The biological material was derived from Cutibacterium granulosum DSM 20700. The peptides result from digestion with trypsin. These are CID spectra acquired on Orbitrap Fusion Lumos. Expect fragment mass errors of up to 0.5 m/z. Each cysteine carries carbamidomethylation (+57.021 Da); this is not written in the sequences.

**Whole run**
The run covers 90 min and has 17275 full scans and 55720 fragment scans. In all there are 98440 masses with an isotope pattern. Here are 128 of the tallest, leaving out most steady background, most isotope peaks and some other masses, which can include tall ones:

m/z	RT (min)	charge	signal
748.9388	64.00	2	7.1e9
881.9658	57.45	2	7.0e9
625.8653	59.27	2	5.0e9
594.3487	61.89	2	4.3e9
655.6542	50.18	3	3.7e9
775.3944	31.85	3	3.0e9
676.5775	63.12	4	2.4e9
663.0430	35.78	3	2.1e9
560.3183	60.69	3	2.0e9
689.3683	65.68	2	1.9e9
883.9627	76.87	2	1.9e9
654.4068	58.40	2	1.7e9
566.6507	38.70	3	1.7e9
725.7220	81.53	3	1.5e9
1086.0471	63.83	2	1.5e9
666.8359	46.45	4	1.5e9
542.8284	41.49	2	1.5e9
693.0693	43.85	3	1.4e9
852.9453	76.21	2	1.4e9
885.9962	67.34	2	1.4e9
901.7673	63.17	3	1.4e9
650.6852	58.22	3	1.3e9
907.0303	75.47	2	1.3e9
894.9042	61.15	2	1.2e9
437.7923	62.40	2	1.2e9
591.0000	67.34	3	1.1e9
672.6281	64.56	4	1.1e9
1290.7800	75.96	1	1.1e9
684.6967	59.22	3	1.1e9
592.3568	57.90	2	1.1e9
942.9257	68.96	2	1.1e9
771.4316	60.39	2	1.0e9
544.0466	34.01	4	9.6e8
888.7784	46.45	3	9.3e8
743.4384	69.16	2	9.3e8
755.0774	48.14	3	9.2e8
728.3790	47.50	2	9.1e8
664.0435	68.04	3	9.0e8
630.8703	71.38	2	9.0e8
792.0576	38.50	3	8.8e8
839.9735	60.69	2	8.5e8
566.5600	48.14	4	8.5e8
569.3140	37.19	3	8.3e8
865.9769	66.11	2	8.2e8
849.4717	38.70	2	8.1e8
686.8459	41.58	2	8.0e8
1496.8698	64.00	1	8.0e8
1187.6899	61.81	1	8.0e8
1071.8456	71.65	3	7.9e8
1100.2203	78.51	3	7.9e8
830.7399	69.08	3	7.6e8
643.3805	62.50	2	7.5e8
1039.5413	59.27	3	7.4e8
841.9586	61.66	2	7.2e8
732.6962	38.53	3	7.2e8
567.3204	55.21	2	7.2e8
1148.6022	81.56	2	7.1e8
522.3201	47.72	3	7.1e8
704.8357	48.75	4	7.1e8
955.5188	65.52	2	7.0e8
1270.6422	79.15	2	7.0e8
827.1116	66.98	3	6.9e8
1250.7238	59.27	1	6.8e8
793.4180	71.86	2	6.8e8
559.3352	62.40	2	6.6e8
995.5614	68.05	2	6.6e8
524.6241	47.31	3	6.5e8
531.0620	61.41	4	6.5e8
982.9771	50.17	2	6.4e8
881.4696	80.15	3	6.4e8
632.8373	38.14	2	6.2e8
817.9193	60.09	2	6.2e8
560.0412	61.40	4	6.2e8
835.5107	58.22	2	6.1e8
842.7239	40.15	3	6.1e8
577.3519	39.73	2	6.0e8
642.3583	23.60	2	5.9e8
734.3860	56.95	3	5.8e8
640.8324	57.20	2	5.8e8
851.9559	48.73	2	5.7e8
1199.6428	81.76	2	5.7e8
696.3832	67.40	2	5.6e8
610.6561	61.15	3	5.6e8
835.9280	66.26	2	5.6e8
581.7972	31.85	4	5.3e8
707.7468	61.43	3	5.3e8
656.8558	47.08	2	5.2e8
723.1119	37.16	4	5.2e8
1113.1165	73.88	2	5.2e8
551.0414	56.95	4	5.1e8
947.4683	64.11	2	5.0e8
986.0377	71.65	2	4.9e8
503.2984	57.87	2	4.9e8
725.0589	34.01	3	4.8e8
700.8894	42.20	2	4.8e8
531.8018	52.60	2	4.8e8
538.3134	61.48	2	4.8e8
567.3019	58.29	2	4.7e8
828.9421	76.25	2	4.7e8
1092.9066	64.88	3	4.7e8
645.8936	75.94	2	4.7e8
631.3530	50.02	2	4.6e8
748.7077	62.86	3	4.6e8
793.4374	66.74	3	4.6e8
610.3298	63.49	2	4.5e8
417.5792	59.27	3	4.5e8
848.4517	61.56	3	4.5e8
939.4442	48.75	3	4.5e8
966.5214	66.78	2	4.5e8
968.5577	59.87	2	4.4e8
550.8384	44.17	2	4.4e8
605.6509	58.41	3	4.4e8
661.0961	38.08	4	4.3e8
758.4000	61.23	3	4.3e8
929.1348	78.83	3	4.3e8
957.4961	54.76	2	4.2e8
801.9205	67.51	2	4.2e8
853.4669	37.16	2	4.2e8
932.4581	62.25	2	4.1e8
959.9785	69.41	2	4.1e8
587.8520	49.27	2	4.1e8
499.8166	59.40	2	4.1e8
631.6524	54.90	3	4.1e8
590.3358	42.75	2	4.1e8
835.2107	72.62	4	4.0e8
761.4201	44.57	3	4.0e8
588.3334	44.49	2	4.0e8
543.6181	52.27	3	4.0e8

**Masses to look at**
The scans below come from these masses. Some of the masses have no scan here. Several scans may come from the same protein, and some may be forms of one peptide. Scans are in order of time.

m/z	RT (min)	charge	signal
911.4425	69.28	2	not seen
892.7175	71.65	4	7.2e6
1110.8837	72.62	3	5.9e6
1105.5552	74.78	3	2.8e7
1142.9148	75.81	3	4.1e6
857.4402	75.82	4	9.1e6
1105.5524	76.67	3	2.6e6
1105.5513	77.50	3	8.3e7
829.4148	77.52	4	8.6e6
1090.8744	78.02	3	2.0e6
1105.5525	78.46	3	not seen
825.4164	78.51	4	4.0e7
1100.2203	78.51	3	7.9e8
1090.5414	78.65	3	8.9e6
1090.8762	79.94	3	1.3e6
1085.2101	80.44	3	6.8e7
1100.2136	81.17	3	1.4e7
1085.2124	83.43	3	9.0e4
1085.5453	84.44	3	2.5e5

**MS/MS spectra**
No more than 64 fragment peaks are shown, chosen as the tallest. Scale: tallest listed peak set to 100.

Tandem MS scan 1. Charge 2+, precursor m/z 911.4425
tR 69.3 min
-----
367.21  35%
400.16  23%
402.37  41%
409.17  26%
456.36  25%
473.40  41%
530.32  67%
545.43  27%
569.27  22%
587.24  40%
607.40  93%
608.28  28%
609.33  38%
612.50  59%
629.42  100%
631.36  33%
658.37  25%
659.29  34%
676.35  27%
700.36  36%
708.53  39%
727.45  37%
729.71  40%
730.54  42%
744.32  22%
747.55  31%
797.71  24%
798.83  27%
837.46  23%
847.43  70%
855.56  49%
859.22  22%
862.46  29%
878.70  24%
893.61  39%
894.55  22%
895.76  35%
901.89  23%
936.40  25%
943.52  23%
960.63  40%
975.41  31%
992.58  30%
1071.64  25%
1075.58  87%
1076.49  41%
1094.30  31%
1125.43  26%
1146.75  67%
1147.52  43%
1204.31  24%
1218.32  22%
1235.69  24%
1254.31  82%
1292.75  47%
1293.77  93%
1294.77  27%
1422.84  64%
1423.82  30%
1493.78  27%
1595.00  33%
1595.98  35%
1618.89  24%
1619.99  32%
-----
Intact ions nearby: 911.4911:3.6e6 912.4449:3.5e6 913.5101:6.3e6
Putative peptide: NLTAEFADLM(ox)LGYYGK
Estimated confidence: 99%
Source protein: Oxaloacetate decarboxylase (H641_04583, U1FCV3)
Identified fragments: y3+ (367.21), b4+ (400.16), y4+ (530.32), y5-H2O+ (569.27), y5+ (587.24), b6-H2O+ (658.37), b6+ (676.35), y6+ (700.36), b7+ (747.55), y7+ (847.43), b8+ (862.46), y8-NH3+ (943.52), y8+ (960.63), b9+ (975.41), y9+ (1075.58), y9+ 13C (1076.49), y10+ (1146.75), b11+ (1235.69), b12+ (1292.75), y11+ (1293.77), y11+ 13C (1294.77), y12+ (1422.84), y12+ 13C (1423.82), y13+ (1493.78), y14+ (1595.00), y14+ 13C (1595.98), b14+ (1618.89)

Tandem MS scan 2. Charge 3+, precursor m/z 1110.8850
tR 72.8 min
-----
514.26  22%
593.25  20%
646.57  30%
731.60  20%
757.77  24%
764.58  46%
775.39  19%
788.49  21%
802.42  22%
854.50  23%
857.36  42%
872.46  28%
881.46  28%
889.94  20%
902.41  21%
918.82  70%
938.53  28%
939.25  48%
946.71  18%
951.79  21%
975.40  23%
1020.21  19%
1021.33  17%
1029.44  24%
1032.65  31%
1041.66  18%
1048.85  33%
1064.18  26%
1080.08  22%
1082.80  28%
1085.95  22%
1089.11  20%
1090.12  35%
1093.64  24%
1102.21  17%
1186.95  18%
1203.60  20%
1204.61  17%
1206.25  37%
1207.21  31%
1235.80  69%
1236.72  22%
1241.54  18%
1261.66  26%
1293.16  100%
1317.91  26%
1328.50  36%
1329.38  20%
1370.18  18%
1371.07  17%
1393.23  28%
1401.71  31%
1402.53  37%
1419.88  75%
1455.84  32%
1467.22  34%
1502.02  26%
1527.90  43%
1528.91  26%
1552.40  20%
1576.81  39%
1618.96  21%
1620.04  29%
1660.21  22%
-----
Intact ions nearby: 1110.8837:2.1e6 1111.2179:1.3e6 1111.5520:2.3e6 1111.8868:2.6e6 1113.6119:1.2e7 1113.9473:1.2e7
Putative peptide: NLTAEFADLM(ox)LGYYGKPIGDLNPDIVEM(ox)AK
Estimated confidence: 99%
Source protein: Oxaloacetate decarboxylase (H641_04583, U1FCV3)
Identified fragments: y14++ (764.58), y16++ (857.36), b16++ (902.41), y17++ (938.53), y18++ (1020.21), y9+ (1032.65), y19++ (1048.85), b20++ (1093.64), y12+ (1317.91), y24++ (1328.50), y25++ (1401.71), b13+ (1455.84), y27++ (1502.02), y14+ (1527.90), y14+ 13C (1528.91), y28++ (1552.40), b14+ (1618.96)

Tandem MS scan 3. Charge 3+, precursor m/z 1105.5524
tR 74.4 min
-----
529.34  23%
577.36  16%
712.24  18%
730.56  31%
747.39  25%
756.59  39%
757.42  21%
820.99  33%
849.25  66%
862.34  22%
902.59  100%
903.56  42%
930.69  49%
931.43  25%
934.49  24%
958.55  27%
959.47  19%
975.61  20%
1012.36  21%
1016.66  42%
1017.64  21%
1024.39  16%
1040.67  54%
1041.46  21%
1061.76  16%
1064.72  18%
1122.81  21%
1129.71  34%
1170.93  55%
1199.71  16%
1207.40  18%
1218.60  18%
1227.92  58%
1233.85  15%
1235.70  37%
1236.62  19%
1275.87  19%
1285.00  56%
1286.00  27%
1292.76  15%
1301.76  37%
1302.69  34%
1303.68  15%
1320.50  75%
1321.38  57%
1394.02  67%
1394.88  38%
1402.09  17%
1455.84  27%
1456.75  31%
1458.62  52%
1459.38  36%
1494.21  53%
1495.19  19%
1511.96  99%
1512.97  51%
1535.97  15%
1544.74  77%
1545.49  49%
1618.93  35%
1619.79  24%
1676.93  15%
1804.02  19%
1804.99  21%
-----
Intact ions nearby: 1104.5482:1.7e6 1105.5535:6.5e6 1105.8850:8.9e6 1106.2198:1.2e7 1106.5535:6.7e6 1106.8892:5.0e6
Compared with scan 2, the neutral mass is about 16.00 Da lighter. Recurring here: scan 2's b13+ and b14+. Moved by the same mass, divided by the ion's charge: that scan's y9+ to 1016.66, y12+ to 1301.76, y14+ to 1511.96, y14++ to 756.59, y16++ to 849.25.
Putative peptide: NLTAEFADLM(ox)LGYYGKPIGDLNPDIVEMAK
Estimated confidence: 99%
Source protein: Oxaloacetate decarboxylase (H641_04583, U1FCV3)
Identified fragments: b5+ (529.34), y5+ (577.36), b7+ (747.39), y14++ (756.59), y16++ (849.25), y8+ (902.59), y8+ 13C (903.56), y17++ (930.69), b9-NH3+ (958.55), b9-NH3+ 13C (959.47), b9+ (975.61), y18++ (1012.36), y9+ (1016.66), y9+ 13C (1017.64), y19++ (1040.67), y10+ (1129.71), y21++ (1170.93), b22++ (1207.40), b11+ (1235.70), b11+ 13C (1236.62), y23-H2O++ (1275.87), y23++ (1285.00), b12+ (1292.76), y12+ (1301.76), y12+ 13C (1302.69), y24++ (1320.50), y25++ (1394.02), b13+ (1455.84), y26++ (1458.62), y27++ (1494.21), y14+ (1511.96), y14+ 13C (1512.97), y28++ (1544.74), b14+ (1618.93), b14+ 13C (1619.79), b16+ (1804.02), b16+ 13C (1804.99)

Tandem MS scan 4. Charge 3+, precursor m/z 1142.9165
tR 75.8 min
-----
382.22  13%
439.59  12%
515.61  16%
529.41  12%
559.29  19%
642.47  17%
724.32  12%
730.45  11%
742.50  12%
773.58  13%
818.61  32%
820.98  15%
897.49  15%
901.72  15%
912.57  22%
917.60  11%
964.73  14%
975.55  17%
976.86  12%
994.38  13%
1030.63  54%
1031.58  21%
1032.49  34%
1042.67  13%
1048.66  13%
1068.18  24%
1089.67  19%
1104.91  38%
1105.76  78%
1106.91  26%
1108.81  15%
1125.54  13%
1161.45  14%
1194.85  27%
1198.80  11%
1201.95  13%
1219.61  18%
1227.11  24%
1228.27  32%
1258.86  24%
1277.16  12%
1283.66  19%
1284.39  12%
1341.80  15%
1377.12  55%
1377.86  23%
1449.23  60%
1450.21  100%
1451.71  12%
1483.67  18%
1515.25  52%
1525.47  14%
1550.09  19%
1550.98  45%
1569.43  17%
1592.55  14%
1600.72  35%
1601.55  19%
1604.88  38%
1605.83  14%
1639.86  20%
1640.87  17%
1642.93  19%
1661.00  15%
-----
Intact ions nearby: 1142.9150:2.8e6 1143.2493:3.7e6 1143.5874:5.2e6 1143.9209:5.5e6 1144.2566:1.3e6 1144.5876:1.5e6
Against scan 2, this peptide measures about 96.09 Da heavier. Moved by the same mass, divided by the ion's charge: scan 2's y25++ to 1450.21 (y26++ here), y27++ to 1550.09 (y28++ here), y28++ to 1600.72 (y29++ here).
Putative peptide: NLTAEFADLMLGYYGKPIGDLNPDIVEMAKK
Estimated confidence: 90%
Source protein: Oxaloacetate decarboxylase (H641_04583, U1FCV3)
Identified fragments: b4-H2O+ (382.22), b5+ (529.41), b7-NH3+ (730.45), y7+ (818.61), b9+ (975.55), y9+ (1030.63), y9+ 13C (1031.58), b10-NH3+ (1089.67), y20++ (1104.91), y21++ (1161.45), b11+ (1219.61), y22++ (1227.11), y23++ (1283.66), y26++ (1450.21), y28++ (1550.09), y29++ (1600.72), y15+ (1639.86)

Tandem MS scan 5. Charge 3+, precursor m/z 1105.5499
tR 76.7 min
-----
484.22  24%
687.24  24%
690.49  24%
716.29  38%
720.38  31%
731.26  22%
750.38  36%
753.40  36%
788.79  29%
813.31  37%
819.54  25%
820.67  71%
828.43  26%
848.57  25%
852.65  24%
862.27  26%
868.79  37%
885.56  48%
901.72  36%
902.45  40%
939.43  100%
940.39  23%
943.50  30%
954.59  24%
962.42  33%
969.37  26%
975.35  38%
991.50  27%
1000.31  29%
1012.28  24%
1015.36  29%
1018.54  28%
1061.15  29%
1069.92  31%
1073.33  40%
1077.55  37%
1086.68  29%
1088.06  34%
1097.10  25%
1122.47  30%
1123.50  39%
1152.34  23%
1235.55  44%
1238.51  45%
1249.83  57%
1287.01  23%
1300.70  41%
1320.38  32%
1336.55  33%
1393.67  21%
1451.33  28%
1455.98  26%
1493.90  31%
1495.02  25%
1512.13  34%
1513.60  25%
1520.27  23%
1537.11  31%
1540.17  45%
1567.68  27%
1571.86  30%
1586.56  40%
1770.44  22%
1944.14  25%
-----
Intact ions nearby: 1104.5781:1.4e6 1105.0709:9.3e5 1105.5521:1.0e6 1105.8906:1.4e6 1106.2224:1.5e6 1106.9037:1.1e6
Same precursor as scan 3, but 2 min later. Recurring here: that scan's b9+, b11+, y8+, y18++, y24++, y25++ and y27++.
Putative peptide: NLTAEFADLM(ox)LGYYGKPIGDLNPDIVEMAK
Estimated confidence: 90%
Source protein: Oxaloacetate decarboxylase (H641_04583, U1FCV3)
Identified fragments: y6+ (690.49), y15++ (820.67), b8+ (862.27), y8+ (902.45), b9+ (975.35), y18++ (1012.28), y20++ (1097.10), b10+ (1122.47), b11+ (1235.55), y24++ (1320.38), y25++ (1393.67), y27++ (1493.90)

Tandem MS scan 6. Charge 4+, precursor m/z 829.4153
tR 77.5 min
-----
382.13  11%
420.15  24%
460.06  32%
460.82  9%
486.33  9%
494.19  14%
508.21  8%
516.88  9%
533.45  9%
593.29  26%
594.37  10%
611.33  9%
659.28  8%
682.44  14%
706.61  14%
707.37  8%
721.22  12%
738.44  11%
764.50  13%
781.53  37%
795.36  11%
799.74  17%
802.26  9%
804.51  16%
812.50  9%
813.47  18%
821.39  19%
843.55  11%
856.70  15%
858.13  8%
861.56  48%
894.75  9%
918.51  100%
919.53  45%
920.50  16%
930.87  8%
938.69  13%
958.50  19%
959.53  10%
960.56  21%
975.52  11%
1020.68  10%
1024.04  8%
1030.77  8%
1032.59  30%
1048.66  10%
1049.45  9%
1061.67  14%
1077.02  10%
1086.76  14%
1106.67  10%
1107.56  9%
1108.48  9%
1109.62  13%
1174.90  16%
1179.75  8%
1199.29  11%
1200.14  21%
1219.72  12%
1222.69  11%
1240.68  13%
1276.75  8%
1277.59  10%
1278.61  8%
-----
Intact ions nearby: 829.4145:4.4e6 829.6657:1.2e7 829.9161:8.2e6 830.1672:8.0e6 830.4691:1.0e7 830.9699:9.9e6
Against scan 2, the neutral mass is about 16.00 Da lighter. Recurring here: scan 2's y9+, y14++, y17++ and y19++. Shifted by that mass, divided by the ion's charge: that scan's b16++ to 894.75.
Putative peptide: NLTAEFADLMLGYYGKPIGDLNPDIVEM(ox)AK
Estimated confidence: 90%
Source protein: Oxaloacetate decarboxylase (H641_04583, U1FCV3)
Identified fragments: y8++ (460.06), y4+ (494.19), y9++ (516.88), y5+ (593.29), y5+ 13C (594.37), b6-NH3+ or y12++ (659.28), y14++ (764.50), y7+ (821.39), b16++ (894.75), y8+ (918.51), y8+ 13C (919.53), y17++ (938.69), b9-NH3+ (958.50), b9-NH3+ 13C (959.53), b9+ (975.52), y9+ (1032.59), y19++ (1048.66), b10+ (1106.67), b10+ 13C (1107.56), b22++ (1199.29), b11+ (1219.72), b12+ (1276.75)

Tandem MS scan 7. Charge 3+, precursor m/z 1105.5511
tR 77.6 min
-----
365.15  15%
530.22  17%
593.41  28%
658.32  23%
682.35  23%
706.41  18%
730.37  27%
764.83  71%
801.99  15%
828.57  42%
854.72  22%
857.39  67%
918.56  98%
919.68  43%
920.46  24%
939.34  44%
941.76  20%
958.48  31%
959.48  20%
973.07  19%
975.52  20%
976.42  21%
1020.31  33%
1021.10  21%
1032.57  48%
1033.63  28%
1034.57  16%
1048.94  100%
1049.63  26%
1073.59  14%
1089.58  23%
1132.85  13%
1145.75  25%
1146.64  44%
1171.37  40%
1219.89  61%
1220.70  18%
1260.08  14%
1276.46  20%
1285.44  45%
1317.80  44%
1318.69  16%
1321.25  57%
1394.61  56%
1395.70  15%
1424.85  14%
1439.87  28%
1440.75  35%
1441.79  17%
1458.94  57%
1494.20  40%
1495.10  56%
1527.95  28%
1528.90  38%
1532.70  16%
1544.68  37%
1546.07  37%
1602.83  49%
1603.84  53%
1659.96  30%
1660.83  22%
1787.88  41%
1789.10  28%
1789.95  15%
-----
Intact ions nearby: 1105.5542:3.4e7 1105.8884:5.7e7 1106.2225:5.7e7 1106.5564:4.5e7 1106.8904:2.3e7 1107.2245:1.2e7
Same neutral mass as scan 6, in a different charge state and at about the same time. Recurring here: scan 6's b9+, y5+, y8+, y9+ and y19++.
Putative peptide: NLTAEFADLMLGYYGKPIGDLNPDIVEM(ox)AK
Estimated confidence: 99%
Source protein: Oxaloacetate decarboxylase (H641_04583, U1FCV3)
Identified fragments: y3+ (365.15), y5+ (593.41), b6-H2O+ (658.32), y6+ (706.41), b7-NH3+ (730.37), b14++ (801.99), y15++ (828.57), y16++ (857.39), y8+ (918.56), y8+ 13C (919.68), b9-NH3+ (958.48), b9-NH3+ 13C (959.48), b9+ (975.52), y18++ (1020.31), y9+ (1032.57), y9+ 13C (1033.63), y19++ (1048.94), b10-NH3+ (1089.58), y10+ (1145.75), y12+ (1317.80), y12+ 13C (1318.69), b13+ (1439.87), y27++ (1494.20), y14+ (1527.95), y28++ (1544.68), b14+ (1602.83), b14+ 13C (1603.84), b15+ (1659.96), b15+ 13C (1660.83), b16+ (1787.88)

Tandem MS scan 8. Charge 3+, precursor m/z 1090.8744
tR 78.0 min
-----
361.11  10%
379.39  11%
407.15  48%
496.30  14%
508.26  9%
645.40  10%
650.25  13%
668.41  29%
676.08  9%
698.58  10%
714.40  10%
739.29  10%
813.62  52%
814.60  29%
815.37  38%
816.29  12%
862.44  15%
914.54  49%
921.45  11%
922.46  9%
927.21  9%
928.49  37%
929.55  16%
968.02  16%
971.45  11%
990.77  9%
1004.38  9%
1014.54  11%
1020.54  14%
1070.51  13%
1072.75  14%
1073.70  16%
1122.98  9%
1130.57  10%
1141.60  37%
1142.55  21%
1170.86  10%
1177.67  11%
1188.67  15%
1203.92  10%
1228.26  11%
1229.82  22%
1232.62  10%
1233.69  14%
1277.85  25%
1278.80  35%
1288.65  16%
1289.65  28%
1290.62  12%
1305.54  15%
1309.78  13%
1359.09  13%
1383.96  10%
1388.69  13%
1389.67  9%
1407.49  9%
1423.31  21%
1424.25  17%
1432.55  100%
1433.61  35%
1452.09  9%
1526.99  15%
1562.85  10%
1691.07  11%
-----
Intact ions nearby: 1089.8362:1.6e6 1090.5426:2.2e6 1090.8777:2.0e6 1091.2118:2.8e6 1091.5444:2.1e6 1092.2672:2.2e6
Putative peptide: DAGYPPLVTPSSQIVGTQAVFN(deam)VLM(ox)GN(deam)GEYK
Estimated confidence: 55%
Other candidates: DAGYPPLVTPSSQ(deam)IVGTQAVFNVLM(ox)GN(deam)GEYK (20%); DAGYPPLVTPSSQIVGTQAVFNVLM(ox)GN(deam)GEYK as its M+1 isotope (5%); none of these (20%)
Source protein: Oxaloacetate decarboxylase (H641_04583, U1FCV3), if the peptide is right
Identified fragments (first sequence): b4+ (407.15), y4+ (496.30), y11++ (645.40), y6+ (668.41), b7+ (714.40), b8+ (813.62), b8+ 13C (814.60), y7+ (815.37), y7+ 13C (816.29), b9+ (914.54), y8+ (928.49), y8+ 13C (929.55), b22++ (1122.98), y21++ (1130.57), y10+ (1142.55), y23++ (1229.82), y11+ (1289.65), y11+ 13C (1290.62), y12+ (1388.69), y12+ 13C (1389.67), y27++ (1432.55), b30++ (1562.85)

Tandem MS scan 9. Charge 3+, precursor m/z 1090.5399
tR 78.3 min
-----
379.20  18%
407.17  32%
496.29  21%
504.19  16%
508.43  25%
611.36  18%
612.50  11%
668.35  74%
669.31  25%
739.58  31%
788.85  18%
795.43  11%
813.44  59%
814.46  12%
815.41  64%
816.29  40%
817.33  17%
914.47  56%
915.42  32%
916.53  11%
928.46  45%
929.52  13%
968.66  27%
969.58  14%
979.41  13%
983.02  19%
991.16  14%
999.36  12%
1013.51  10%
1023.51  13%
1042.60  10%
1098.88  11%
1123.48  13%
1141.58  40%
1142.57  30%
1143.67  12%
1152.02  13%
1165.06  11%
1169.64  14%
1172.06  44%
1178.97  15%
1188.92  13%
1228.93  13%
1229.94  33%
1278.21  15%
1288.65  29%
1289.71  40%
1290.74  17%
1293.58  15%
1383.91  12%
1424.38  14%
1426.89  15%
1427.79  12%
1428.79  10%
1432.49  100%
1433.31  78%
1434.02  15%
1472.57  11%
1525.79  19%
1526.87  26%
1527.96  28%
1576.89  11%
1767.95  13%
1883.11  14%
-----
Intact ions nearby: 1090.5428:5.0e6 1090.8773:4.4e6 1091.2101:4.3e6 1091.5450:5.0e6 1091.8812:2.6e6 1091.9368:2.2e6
Putative peptide: DAGYPPLVTPSSQIVGTQAVFNVLM(ox)GN(deam)GEYK
Estimated confidence: 95%
Source protein: Oxaloacetate decarboxylase (H641_04583, U1FCV3)
Identified fragments: a4+ (379.20), b4+ (407.17), y4+ (496.29), b5+ (504.19), y5+ (611.36), y6+ (668.35), y6+ 13C (669.31), b8-H2O+ (795.43), b8+ (813.44), b8+ 13C (814.46), y7+ (815.41), y7+ 13C (816.29), b9+ (914.47), b9+ 13C (915.42), y8+ (928.46), y8+ 13C (929.52), y18++ (979.41), y10-H2O+ (1123.48), y10+ (1141.58), y10+ 13C (1142.57), y22-H2O++ (1169.64), b23++ (1172.06), y22++ (1178.97), y11+ (1288.65), y26++ (1383.91), b14+ (1426.89), b14+ 13C (1427.79), y27++ (1432.49), b15+ (1525.79), b19+ (1883.11)

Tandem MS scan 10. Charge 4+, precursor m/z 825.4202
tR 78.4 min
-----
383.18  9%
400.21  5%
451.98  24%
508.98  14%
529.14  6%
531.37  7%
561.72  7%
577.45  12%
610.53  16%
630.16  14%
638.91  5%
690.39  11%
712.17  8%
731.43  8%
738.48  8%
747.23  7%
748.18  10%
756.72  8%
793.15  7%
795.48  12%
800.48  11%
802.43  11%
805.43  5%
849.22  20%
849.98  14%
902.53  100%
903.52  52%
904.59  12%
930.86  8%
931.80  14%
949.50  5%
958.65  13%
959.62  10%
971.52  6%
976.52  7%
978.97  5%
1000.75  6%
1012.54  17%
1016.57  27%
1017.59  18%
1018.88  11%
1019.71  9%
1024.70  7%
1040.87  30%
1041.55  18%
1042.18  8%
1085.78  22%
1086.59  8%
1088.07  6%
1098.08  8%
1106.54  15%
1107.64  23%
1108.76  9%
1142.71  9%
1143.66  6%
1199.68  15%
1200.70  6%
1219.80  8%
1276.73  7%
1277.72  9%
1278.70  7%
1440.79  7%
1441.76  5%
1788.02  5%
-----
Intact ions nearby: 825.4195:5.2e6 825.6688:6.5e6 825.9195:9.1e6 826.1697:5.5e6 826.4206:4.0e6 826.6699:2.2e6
Compared with scan 5, the neutral mass is about 15.98 Da lighter. Recurring here: scan 5's y6+ and y8+. Moved by the same mass: that scan's b10+ to 1106.54.
Putative peptide: NLTAEFADLMLGYYGKPIGDLNPDIVEMAK
Estimated confidence: 99%
Source protein: Oxaloacetate decarboxylase (H641_04583, U1FCV3)
Identified fragments: b4-NH3+ (383.18), b4+ (400.21), y8++ (451.98), y9++ (508.98), y5+ (577.45), b11++ (610.53), b12++ (638.91), y6+ (690.39), y14++ (756.72), y7+ (805.43), y16++ (849.22), y8+ (902.53), y8+ 13C (903.52), y17++ (930.86), y9+ (1016.57), y9+ 13C (1017.59), y28+++ (1024.70), y19++ (1040.87), b20++ (1085.78), y20-H2O++ (1088.07), b10+ (1106.54), b16+ (1788.02)

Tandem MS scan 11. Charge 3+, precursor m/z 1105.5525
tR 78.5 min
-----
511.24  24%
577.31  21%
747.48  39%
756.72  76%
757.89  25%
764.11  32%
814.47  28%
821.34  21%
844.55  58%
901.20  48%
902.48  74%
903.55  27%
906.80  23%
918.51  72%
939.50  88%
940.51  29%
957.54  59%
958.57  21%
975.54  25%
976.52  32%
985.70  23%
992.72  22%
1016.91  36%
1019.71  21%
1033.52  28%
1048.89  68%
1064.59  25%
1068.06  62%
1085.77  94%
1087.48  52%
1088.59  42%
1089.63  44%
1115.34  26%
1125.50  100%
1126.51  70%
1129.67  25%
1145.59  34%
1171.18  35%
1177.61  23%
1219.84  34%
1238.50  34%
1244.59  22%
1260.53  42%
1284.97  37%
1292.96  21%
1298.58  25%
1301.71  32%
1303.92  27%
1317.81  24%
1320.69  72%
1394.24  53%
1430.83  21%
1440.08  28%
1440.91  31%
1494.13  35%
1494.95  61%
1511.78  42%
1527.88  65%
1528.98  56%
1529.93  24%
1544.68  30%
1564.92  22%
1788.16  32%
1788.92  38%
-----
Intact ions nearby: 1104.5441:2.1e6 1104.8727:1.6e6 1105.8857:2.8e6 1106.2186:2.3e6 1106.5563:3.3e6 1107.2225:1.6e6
Same precursor as scan 3, but 4 min later. A modification may sit on another residue here, which would move the fragments between the two sites. The peaks in common include scan 3's b7+, b9+, y23++, y27++ and y28++.
Putative peptide: NLTAEFADLMLGYYGKPIGDLNPDIVEM(ox)AK
Estimated confidence: 80%
Other candidates: NLTAEFADLM(ox)LGYYGKPIGDLNPDIVEMAK (10%)
Positional isomers that this scan does not fully resolve.
Source protein: Oxaloacetate decarboxylase (H641_04583, U1FCV3)
Identified fragments (first sequence): b5-H2O+ (511.24), b7+ (747.48), y7+ (821.34), y8+ (918.51), b9-H2O+ (957.54), b9-H2O+ 13C (958.57), b9+ (975.54), y19++ (1048.89), b20++ (1085.77), y10+ (1145.59), b11+ (1219.84), y11+ (1260.53), y23++ (1284.97), y12+ (1317.81), y13+ (1430.83), y27++ (1494.13), y14+ (1527.88), y14+ 13C (1528.98), y28++ (1544.68)

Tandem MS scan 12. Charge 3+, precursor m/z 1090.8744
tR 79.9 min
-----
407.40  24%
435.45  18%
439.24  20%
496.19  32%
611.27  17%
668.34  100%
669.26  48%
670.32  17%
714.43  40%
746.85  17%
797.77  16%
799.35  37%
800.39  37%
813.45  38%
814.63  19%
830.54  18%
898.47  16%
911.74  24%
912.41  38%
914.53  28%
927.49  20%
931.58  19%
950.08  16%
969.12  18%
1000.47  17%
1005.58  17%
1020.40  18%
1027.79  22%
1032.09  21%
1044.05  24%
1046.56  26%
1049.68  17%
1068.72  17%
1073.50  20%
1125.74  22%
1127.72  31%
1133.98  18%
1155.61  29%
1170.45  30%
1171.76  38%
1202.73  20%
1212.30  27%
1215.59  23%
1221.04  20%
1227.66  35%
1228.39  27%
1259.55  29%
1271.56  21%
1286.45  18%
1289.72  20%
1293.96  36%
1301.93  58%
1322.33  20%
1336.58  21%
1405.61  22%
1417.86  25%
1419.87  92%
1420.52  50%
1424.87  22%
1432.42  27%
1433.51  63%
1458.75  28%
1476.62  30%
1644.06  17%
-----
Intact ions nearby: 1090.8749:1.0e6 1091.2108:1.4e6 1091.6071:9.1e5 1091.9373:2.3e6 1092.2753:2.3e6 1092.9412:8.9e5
Putative peptide: DAGYPPLVTPSSQIVGTQAVFNVLM(ox)GN(deam)GEYK as its M+1 isotope
Estimated confidence: 85%
Other candidates: none of these (15%)
Source protein: Oxaloacetate decarboxylase (H641_04583, U1FCV3)
Identified fragments: y3+ (439.24), y4+ (496.19), y5+ (611.27), y6+ (668.34), y6+ 13C (669.26), b7+ (714.43), b8+ (813.45), b8+ 13C (814.63), b9+ (914.53), b23++ (1171.76), b24++ (1228.39), y11-NH3+ (1271.56), b25++ (1301.93), y27++ (1432.42), y13+ (1458.75)

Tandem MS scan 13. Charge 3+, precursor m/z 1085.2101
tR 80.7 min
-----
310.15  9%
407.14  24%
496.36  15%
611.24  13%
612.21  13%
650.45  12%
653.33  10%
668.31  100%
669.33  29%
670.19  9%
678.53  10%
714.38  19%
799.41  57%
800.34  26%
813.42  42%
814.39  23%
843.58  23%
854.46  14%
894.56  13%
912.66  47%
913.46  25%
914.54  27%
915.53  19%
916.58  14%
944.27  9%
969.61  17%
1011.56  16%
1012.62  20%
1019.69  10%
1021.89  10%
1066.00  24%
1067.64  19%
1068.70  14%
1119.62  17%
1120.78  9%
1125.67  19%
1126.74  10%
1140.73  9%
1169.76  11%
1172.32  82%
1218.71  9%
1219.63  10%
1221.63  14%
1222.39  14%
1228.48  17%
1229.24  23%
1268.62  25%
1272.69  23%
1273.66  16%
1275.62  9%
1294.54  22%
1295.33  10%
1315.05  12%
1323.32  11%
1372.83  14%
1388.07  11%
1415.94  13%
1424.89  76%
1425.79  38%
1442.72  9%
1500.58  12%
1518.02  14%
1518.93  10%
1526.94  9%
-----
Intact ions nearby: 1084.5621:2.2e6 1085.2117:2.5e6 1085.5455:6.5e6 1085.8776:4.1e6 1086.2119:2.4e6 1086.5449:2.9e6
Compared with scan 9, the neutral mass is about 15.99 Da lighter. Shared peaks include scan 9's b4+, b8+, y4+, y5+ and y6+. Shifted by that mass: that scan's y7+ to 799.41, y8+ to 912.66, y10+ to 1125.67, y11+ to 1272.69.
Putative peptide: DAGYPPLVTPSSQIVGTQAVFNVLMGN(deam)GEYK
Estimated confidence: 85%
Other candidates: none of these (15%)
Source protein: Oxaloacetate decarboxylase (H641_04583, U1FCV3)
Identified fragments: y2+ (310.15), b4+ (407.14), y4+ (496.36), y5+ (611.24), y6+ (668.31), y6+ 13C (669.33), b7+ (714.38), y7+ (799.41), y7+ 13C (800.34), b8+ (813.42), b8+ 13C (814.39), y8-H2O+ (894.56), y8+ (912.66), b9+ or y17++ (914.54), y9+ or b10+ (1011.56), y10+ (1125.67), y10+ 13C (1126.74), b24++ (1228.48), y11+ (1272.69), y11+ 13C (1273.66), y13+ (1442.72)

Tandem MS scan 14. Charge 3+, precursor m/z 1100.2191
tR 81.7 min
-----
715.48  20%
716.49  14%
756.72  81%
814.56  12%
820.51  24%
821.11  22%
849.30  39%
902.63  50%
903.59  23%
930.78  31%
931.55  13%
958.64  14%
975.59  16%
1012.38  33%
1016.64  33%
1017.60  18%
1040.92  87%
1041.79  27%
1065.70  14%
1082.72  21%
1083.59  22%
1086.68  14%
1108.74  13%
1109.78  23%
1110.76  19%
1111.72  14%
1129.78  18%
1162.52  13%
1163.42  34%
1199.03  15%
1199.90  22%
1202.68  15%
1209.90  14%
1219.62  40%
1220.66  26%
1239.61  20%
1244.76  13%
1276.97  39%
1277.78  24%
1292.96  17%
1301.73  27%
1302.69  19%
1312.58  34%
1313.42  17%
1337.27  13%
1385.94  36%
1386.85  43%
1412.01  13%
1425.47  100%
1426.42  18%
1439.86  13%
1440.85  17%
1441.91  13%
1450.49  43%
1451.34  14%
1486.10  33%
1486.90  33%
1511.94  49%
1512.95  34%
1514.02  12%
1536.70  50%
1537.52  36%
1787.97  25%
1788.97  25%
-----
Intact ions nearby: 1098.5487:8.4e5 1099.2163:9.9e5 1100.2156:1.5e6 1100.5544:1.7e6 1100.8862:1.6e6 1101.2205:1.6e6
The same neutral mass as scan 10, in a different charge state, but 3 min later. Shared peaks include scan 10's b16+, y8+, y9+, y14++, y16++, y17++ and y19++.
Putative peptide: NLTAEFADLMLGYYGKPIGDLNPDIVEMAK
Estimated confidence: 99%
Source protein: Oxaloacetate decarboxylase (H641_04583, U1FCV3)
Identified fragments: y14++ (756.72), y15++ (820.51), y16++ (849.30), y8+ (902.63), y8+ 13C (903.59), y17++ (930.78), b9-NH3+ (958.64), b9+ (975.59), y18++ (1012.38), y9+ (1016.64), y9+ 13C (1017.60), y19++ (1040.92), y10+ (1129.78), b11-NH3+ (1202.68), y22++ or b11+ (1219.62), y11+ (1244.76), y23++ (1276.97), y12+ (1301.73), y12+ 13C (1302.69), y24++ (1312.58), y25++ (1385.94), b13+ (1439.86), y26++ (1450.49), y27++ (1486.10), y14+ (1511.94), y14+ 13C (1512.95), y28++ (1536.70), b16+ (1787.97), b16+ 13C (1788.97)

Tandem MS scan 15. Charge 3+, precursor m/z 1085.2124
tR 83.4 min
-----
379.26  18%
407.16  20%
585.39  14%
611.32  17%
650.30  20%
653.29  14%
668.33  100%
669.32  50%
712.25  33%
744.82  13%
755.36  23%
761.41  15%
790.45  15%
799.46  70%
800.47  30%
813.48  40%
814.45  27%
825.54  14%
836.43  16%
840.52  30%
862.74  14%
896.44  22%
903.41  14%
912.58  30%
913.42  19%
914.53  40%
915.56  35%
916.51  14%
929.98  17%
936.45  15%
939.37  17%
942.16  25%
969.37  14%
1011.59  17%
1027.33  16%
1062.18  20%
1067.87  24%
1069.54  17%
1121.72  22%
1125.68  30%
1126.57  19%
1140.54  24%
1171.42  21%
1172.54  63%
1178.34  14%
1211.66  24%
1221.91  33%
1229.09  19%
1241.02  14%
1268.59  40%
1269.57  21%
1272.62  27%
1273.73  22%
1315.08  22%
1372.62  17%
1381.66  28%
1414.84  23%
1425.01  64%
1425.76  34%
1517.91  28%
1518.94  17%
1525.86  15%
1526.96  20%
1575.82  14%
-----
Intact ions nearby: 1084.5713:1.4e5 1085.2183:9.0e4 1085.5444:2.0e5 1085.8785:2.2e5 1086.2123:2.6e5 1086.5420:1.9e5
The same precursor as scan 13, but 3 min later. Recurring here: scan 13's b4+, b8+, y5+, y6+, y7+, y8+, y10+ and y11+.
Putative peptide: DAGYPPLVTPSSQIVGTQAVFNVLMGN(deam)GEYK
Estimated confidence: 80%
Other candidates: none of these (20%)
Source protein: Oxaloacetate decarboxylase (H641_04583, U1FCV3), if the peptide is right
Identified fragments: a4+ (379.26), b4+ (407.16), y5+ (611.32), y6-H2O+ (650.30), y6+ (668.33), y6+ 13C (669.32), y7+ (799.46), y7+ 13C (800.47), b8+ (813.48), b8+ 13C (814.45), y15++ (836.43), b9-H2O+ (896.44), y8+ (912.58), y8+ 13C (913.42), b9+ or y17++ (914.53), b19++ (942.16), y9+ or b10+ (1011.59), y20-H2O++ (1069.54), y10+ (1125.68), y10+ 13C (1126.57), y11+ (1272.62), y11+ 13C (1273.73), b15+ (1525.86)

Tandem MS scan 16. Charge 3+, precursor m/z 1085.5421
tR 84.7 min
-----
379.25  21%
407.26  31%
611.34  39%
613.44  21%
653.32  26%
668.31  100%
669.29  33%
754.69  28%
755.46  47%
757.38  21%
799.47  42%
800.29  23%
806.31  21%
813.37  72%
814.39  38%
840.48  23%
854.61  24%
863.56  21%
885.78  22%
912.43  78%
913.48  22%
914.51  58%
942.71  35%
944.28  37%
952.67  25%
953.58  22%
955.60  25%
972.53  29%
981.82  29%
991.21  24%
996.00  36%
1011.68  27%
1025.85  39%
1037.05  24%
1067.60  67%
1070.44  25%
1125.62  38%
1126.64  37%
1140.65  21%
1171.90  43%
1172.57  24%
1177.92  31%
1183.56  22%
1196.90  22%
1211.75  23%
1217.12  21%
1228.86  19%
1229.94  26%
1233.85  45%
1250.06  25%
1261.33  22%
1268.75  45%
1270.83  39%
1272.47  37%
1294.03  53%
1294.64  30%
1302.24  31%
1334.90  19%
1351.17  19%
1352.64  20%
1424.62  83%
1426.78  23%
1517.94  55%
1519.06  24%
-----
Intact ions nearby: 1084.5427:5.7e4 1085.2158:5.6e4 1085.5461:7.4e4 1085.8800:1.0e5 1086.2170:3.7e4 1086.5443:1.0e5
Putative peptide: DAGYPPLVTPSSQIVGTQAVFNVLMGN(deam)GEYK as its M+1 isotope
Estimated confidence: 40%
Other candidates: DAGYPPLVTPSSQIVGTQ(deam)AVFNVLMGN(deam)GEYK (35%); DAGYPPLVTPSSQ(deam)IVGTQAVFNVLMGN(deam)GEYK (5%); none of these (20%)
Source protein: Oxaloacetate decarboxylase (H641_04583, U1FCV3)
Identified fragments (first sequence): a4+ (379.25), b4+ (407.26), y5+ (611.34), y6+ (668.31), y6+ 13C (669.29), b15-H2O++ (754.69), y7+ (799.47), y7+ 13C (800.29), b8+ (813.37), b8+ 13C (814.39), y8+ (912.43), y8+ 13C (913.48), b9+ or y17++ (914.51), b10+ or y9+ (1011.68), y10+ (1125.62), b23++ (1171.90), y24++ (1270.83), y11+ (1272.47), b25++ (1294.03), y27++ (1424.62), b14+ (1426.78)

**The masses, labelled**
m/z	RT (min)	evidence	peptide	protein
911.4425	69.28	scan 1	NLTAEFADLM(ox)LGYYGK	Oxaloacetate decarboxylase (U1FCV3)
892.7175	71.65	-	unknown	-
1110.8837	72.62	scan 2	NLTAEFADLM(ox)LGYYGKPIGDLNPDIVEM(ox)AK	Oxaloacetate decarboxylase (U1FCV3)
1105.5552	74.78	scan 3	NLTAEFADLM(ox)LGYYGKPIGDLNPDIVEMAK	Oxaloacetate decarboxylase (U1FCV3)
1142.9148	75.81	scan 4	NLTAEFADLMLGYYGKPIGDLNPDIVEMAKK	Oxaloacetate decarboxylase (U1FCV3)
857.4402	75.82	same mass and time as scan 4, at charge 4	NLTAEFADLMLGYYGKPIGDLNPDIVEMAKK	Oxaloacetate decarboxylase (U1FCV3)
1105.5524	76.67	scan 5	NLTAEFADLM(ox)LGYYGKPIGDLNPDIVEMAK	Oxaloacetate decarboxylase (U1FCV3)
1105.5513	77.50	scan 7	NLTAEFADLMLGYYGKPIGDLNPDIVEM(ox)AK	Oxaloacetate decarboxylase (U1FCV3)
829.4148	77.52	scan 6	NLTAEFADLMLGYYGKPIGDLNPDIVEM(ox)AK	Oxaloacetate decarboxylase (U1FCV3)
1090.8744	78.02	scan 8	DAGYPPLVTPSSQIVGTQAVFN(deam)VLM(ox)GN(deam)GEYK (uncertain)	Oxaloacetate decarboxylase (U1FCV3), if the peptide is right
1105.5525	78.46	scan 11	NLTAEFADLMLGYYGKPIGDLNPDIVEM(ox)AK (site uncertain)	Oxaloacetate decarboxylase (U1FCV3)
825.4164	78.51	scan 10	NLTAEFADLMLGYYGKPIGDLNPDIVEMAK	Oxaloacetate decarboxylase (U1FCV3)
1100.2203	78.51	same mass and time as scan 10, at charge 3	NLTAEFADLMLGYYGKPIGDLNPDIVEMAK	Oxaloacetate decarboxylase (U1FCV3)
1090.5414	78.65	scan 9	DAGYPPLVTPSSQIVGTQAVFNVLM(ox)GN(deam)GEYK	Oxaloacetate decarboxylase (U1FCV3)
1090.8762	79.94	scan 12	DAGYPPLVTPSSQIVGTQAVFNVLM(ox)GN(deam)GEYK as its M+1 isotope	Oxaloacetate decarboxylase (U1FCV3)
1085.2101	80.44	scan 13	DAGYPPLVTPSSQIVGTQAVFNVLMGN(deam)GEYK	Oxaloacetate decarboxylase (U1FCV3)
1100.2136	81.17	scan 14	NLTAEFADLMLGYYGKPIGDLNPDIVEMAK	Oxaloacetate decarboxylase (U1FCV3)
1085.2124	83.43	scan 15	DAGYPPLVTPSSQIVGTQAVFNVLMGN(deam)GEYK (uncertain)	Oxaloacetate decarboxylase (U1FCV3), if the peptide is right
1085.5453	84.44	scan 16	DAGYPPLVTPSSQIVGTQAVFNVLMGN(deam)GEYK as its M+1 isotope (modification uncertain)	Oxaloacetate decarboxylase (U1FCV3)

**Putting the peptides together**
- Scans 1, 2, 3, 4, 5, 6, 7, 9, 10, 11, 12, 13, 14 and 16: 4 peptides of Oxaloacetate decarboxylase (H641_04583, U1FCV3). These scans cover residues 332-393 of its 497 residues. Scans 8 and 15 may belong here too.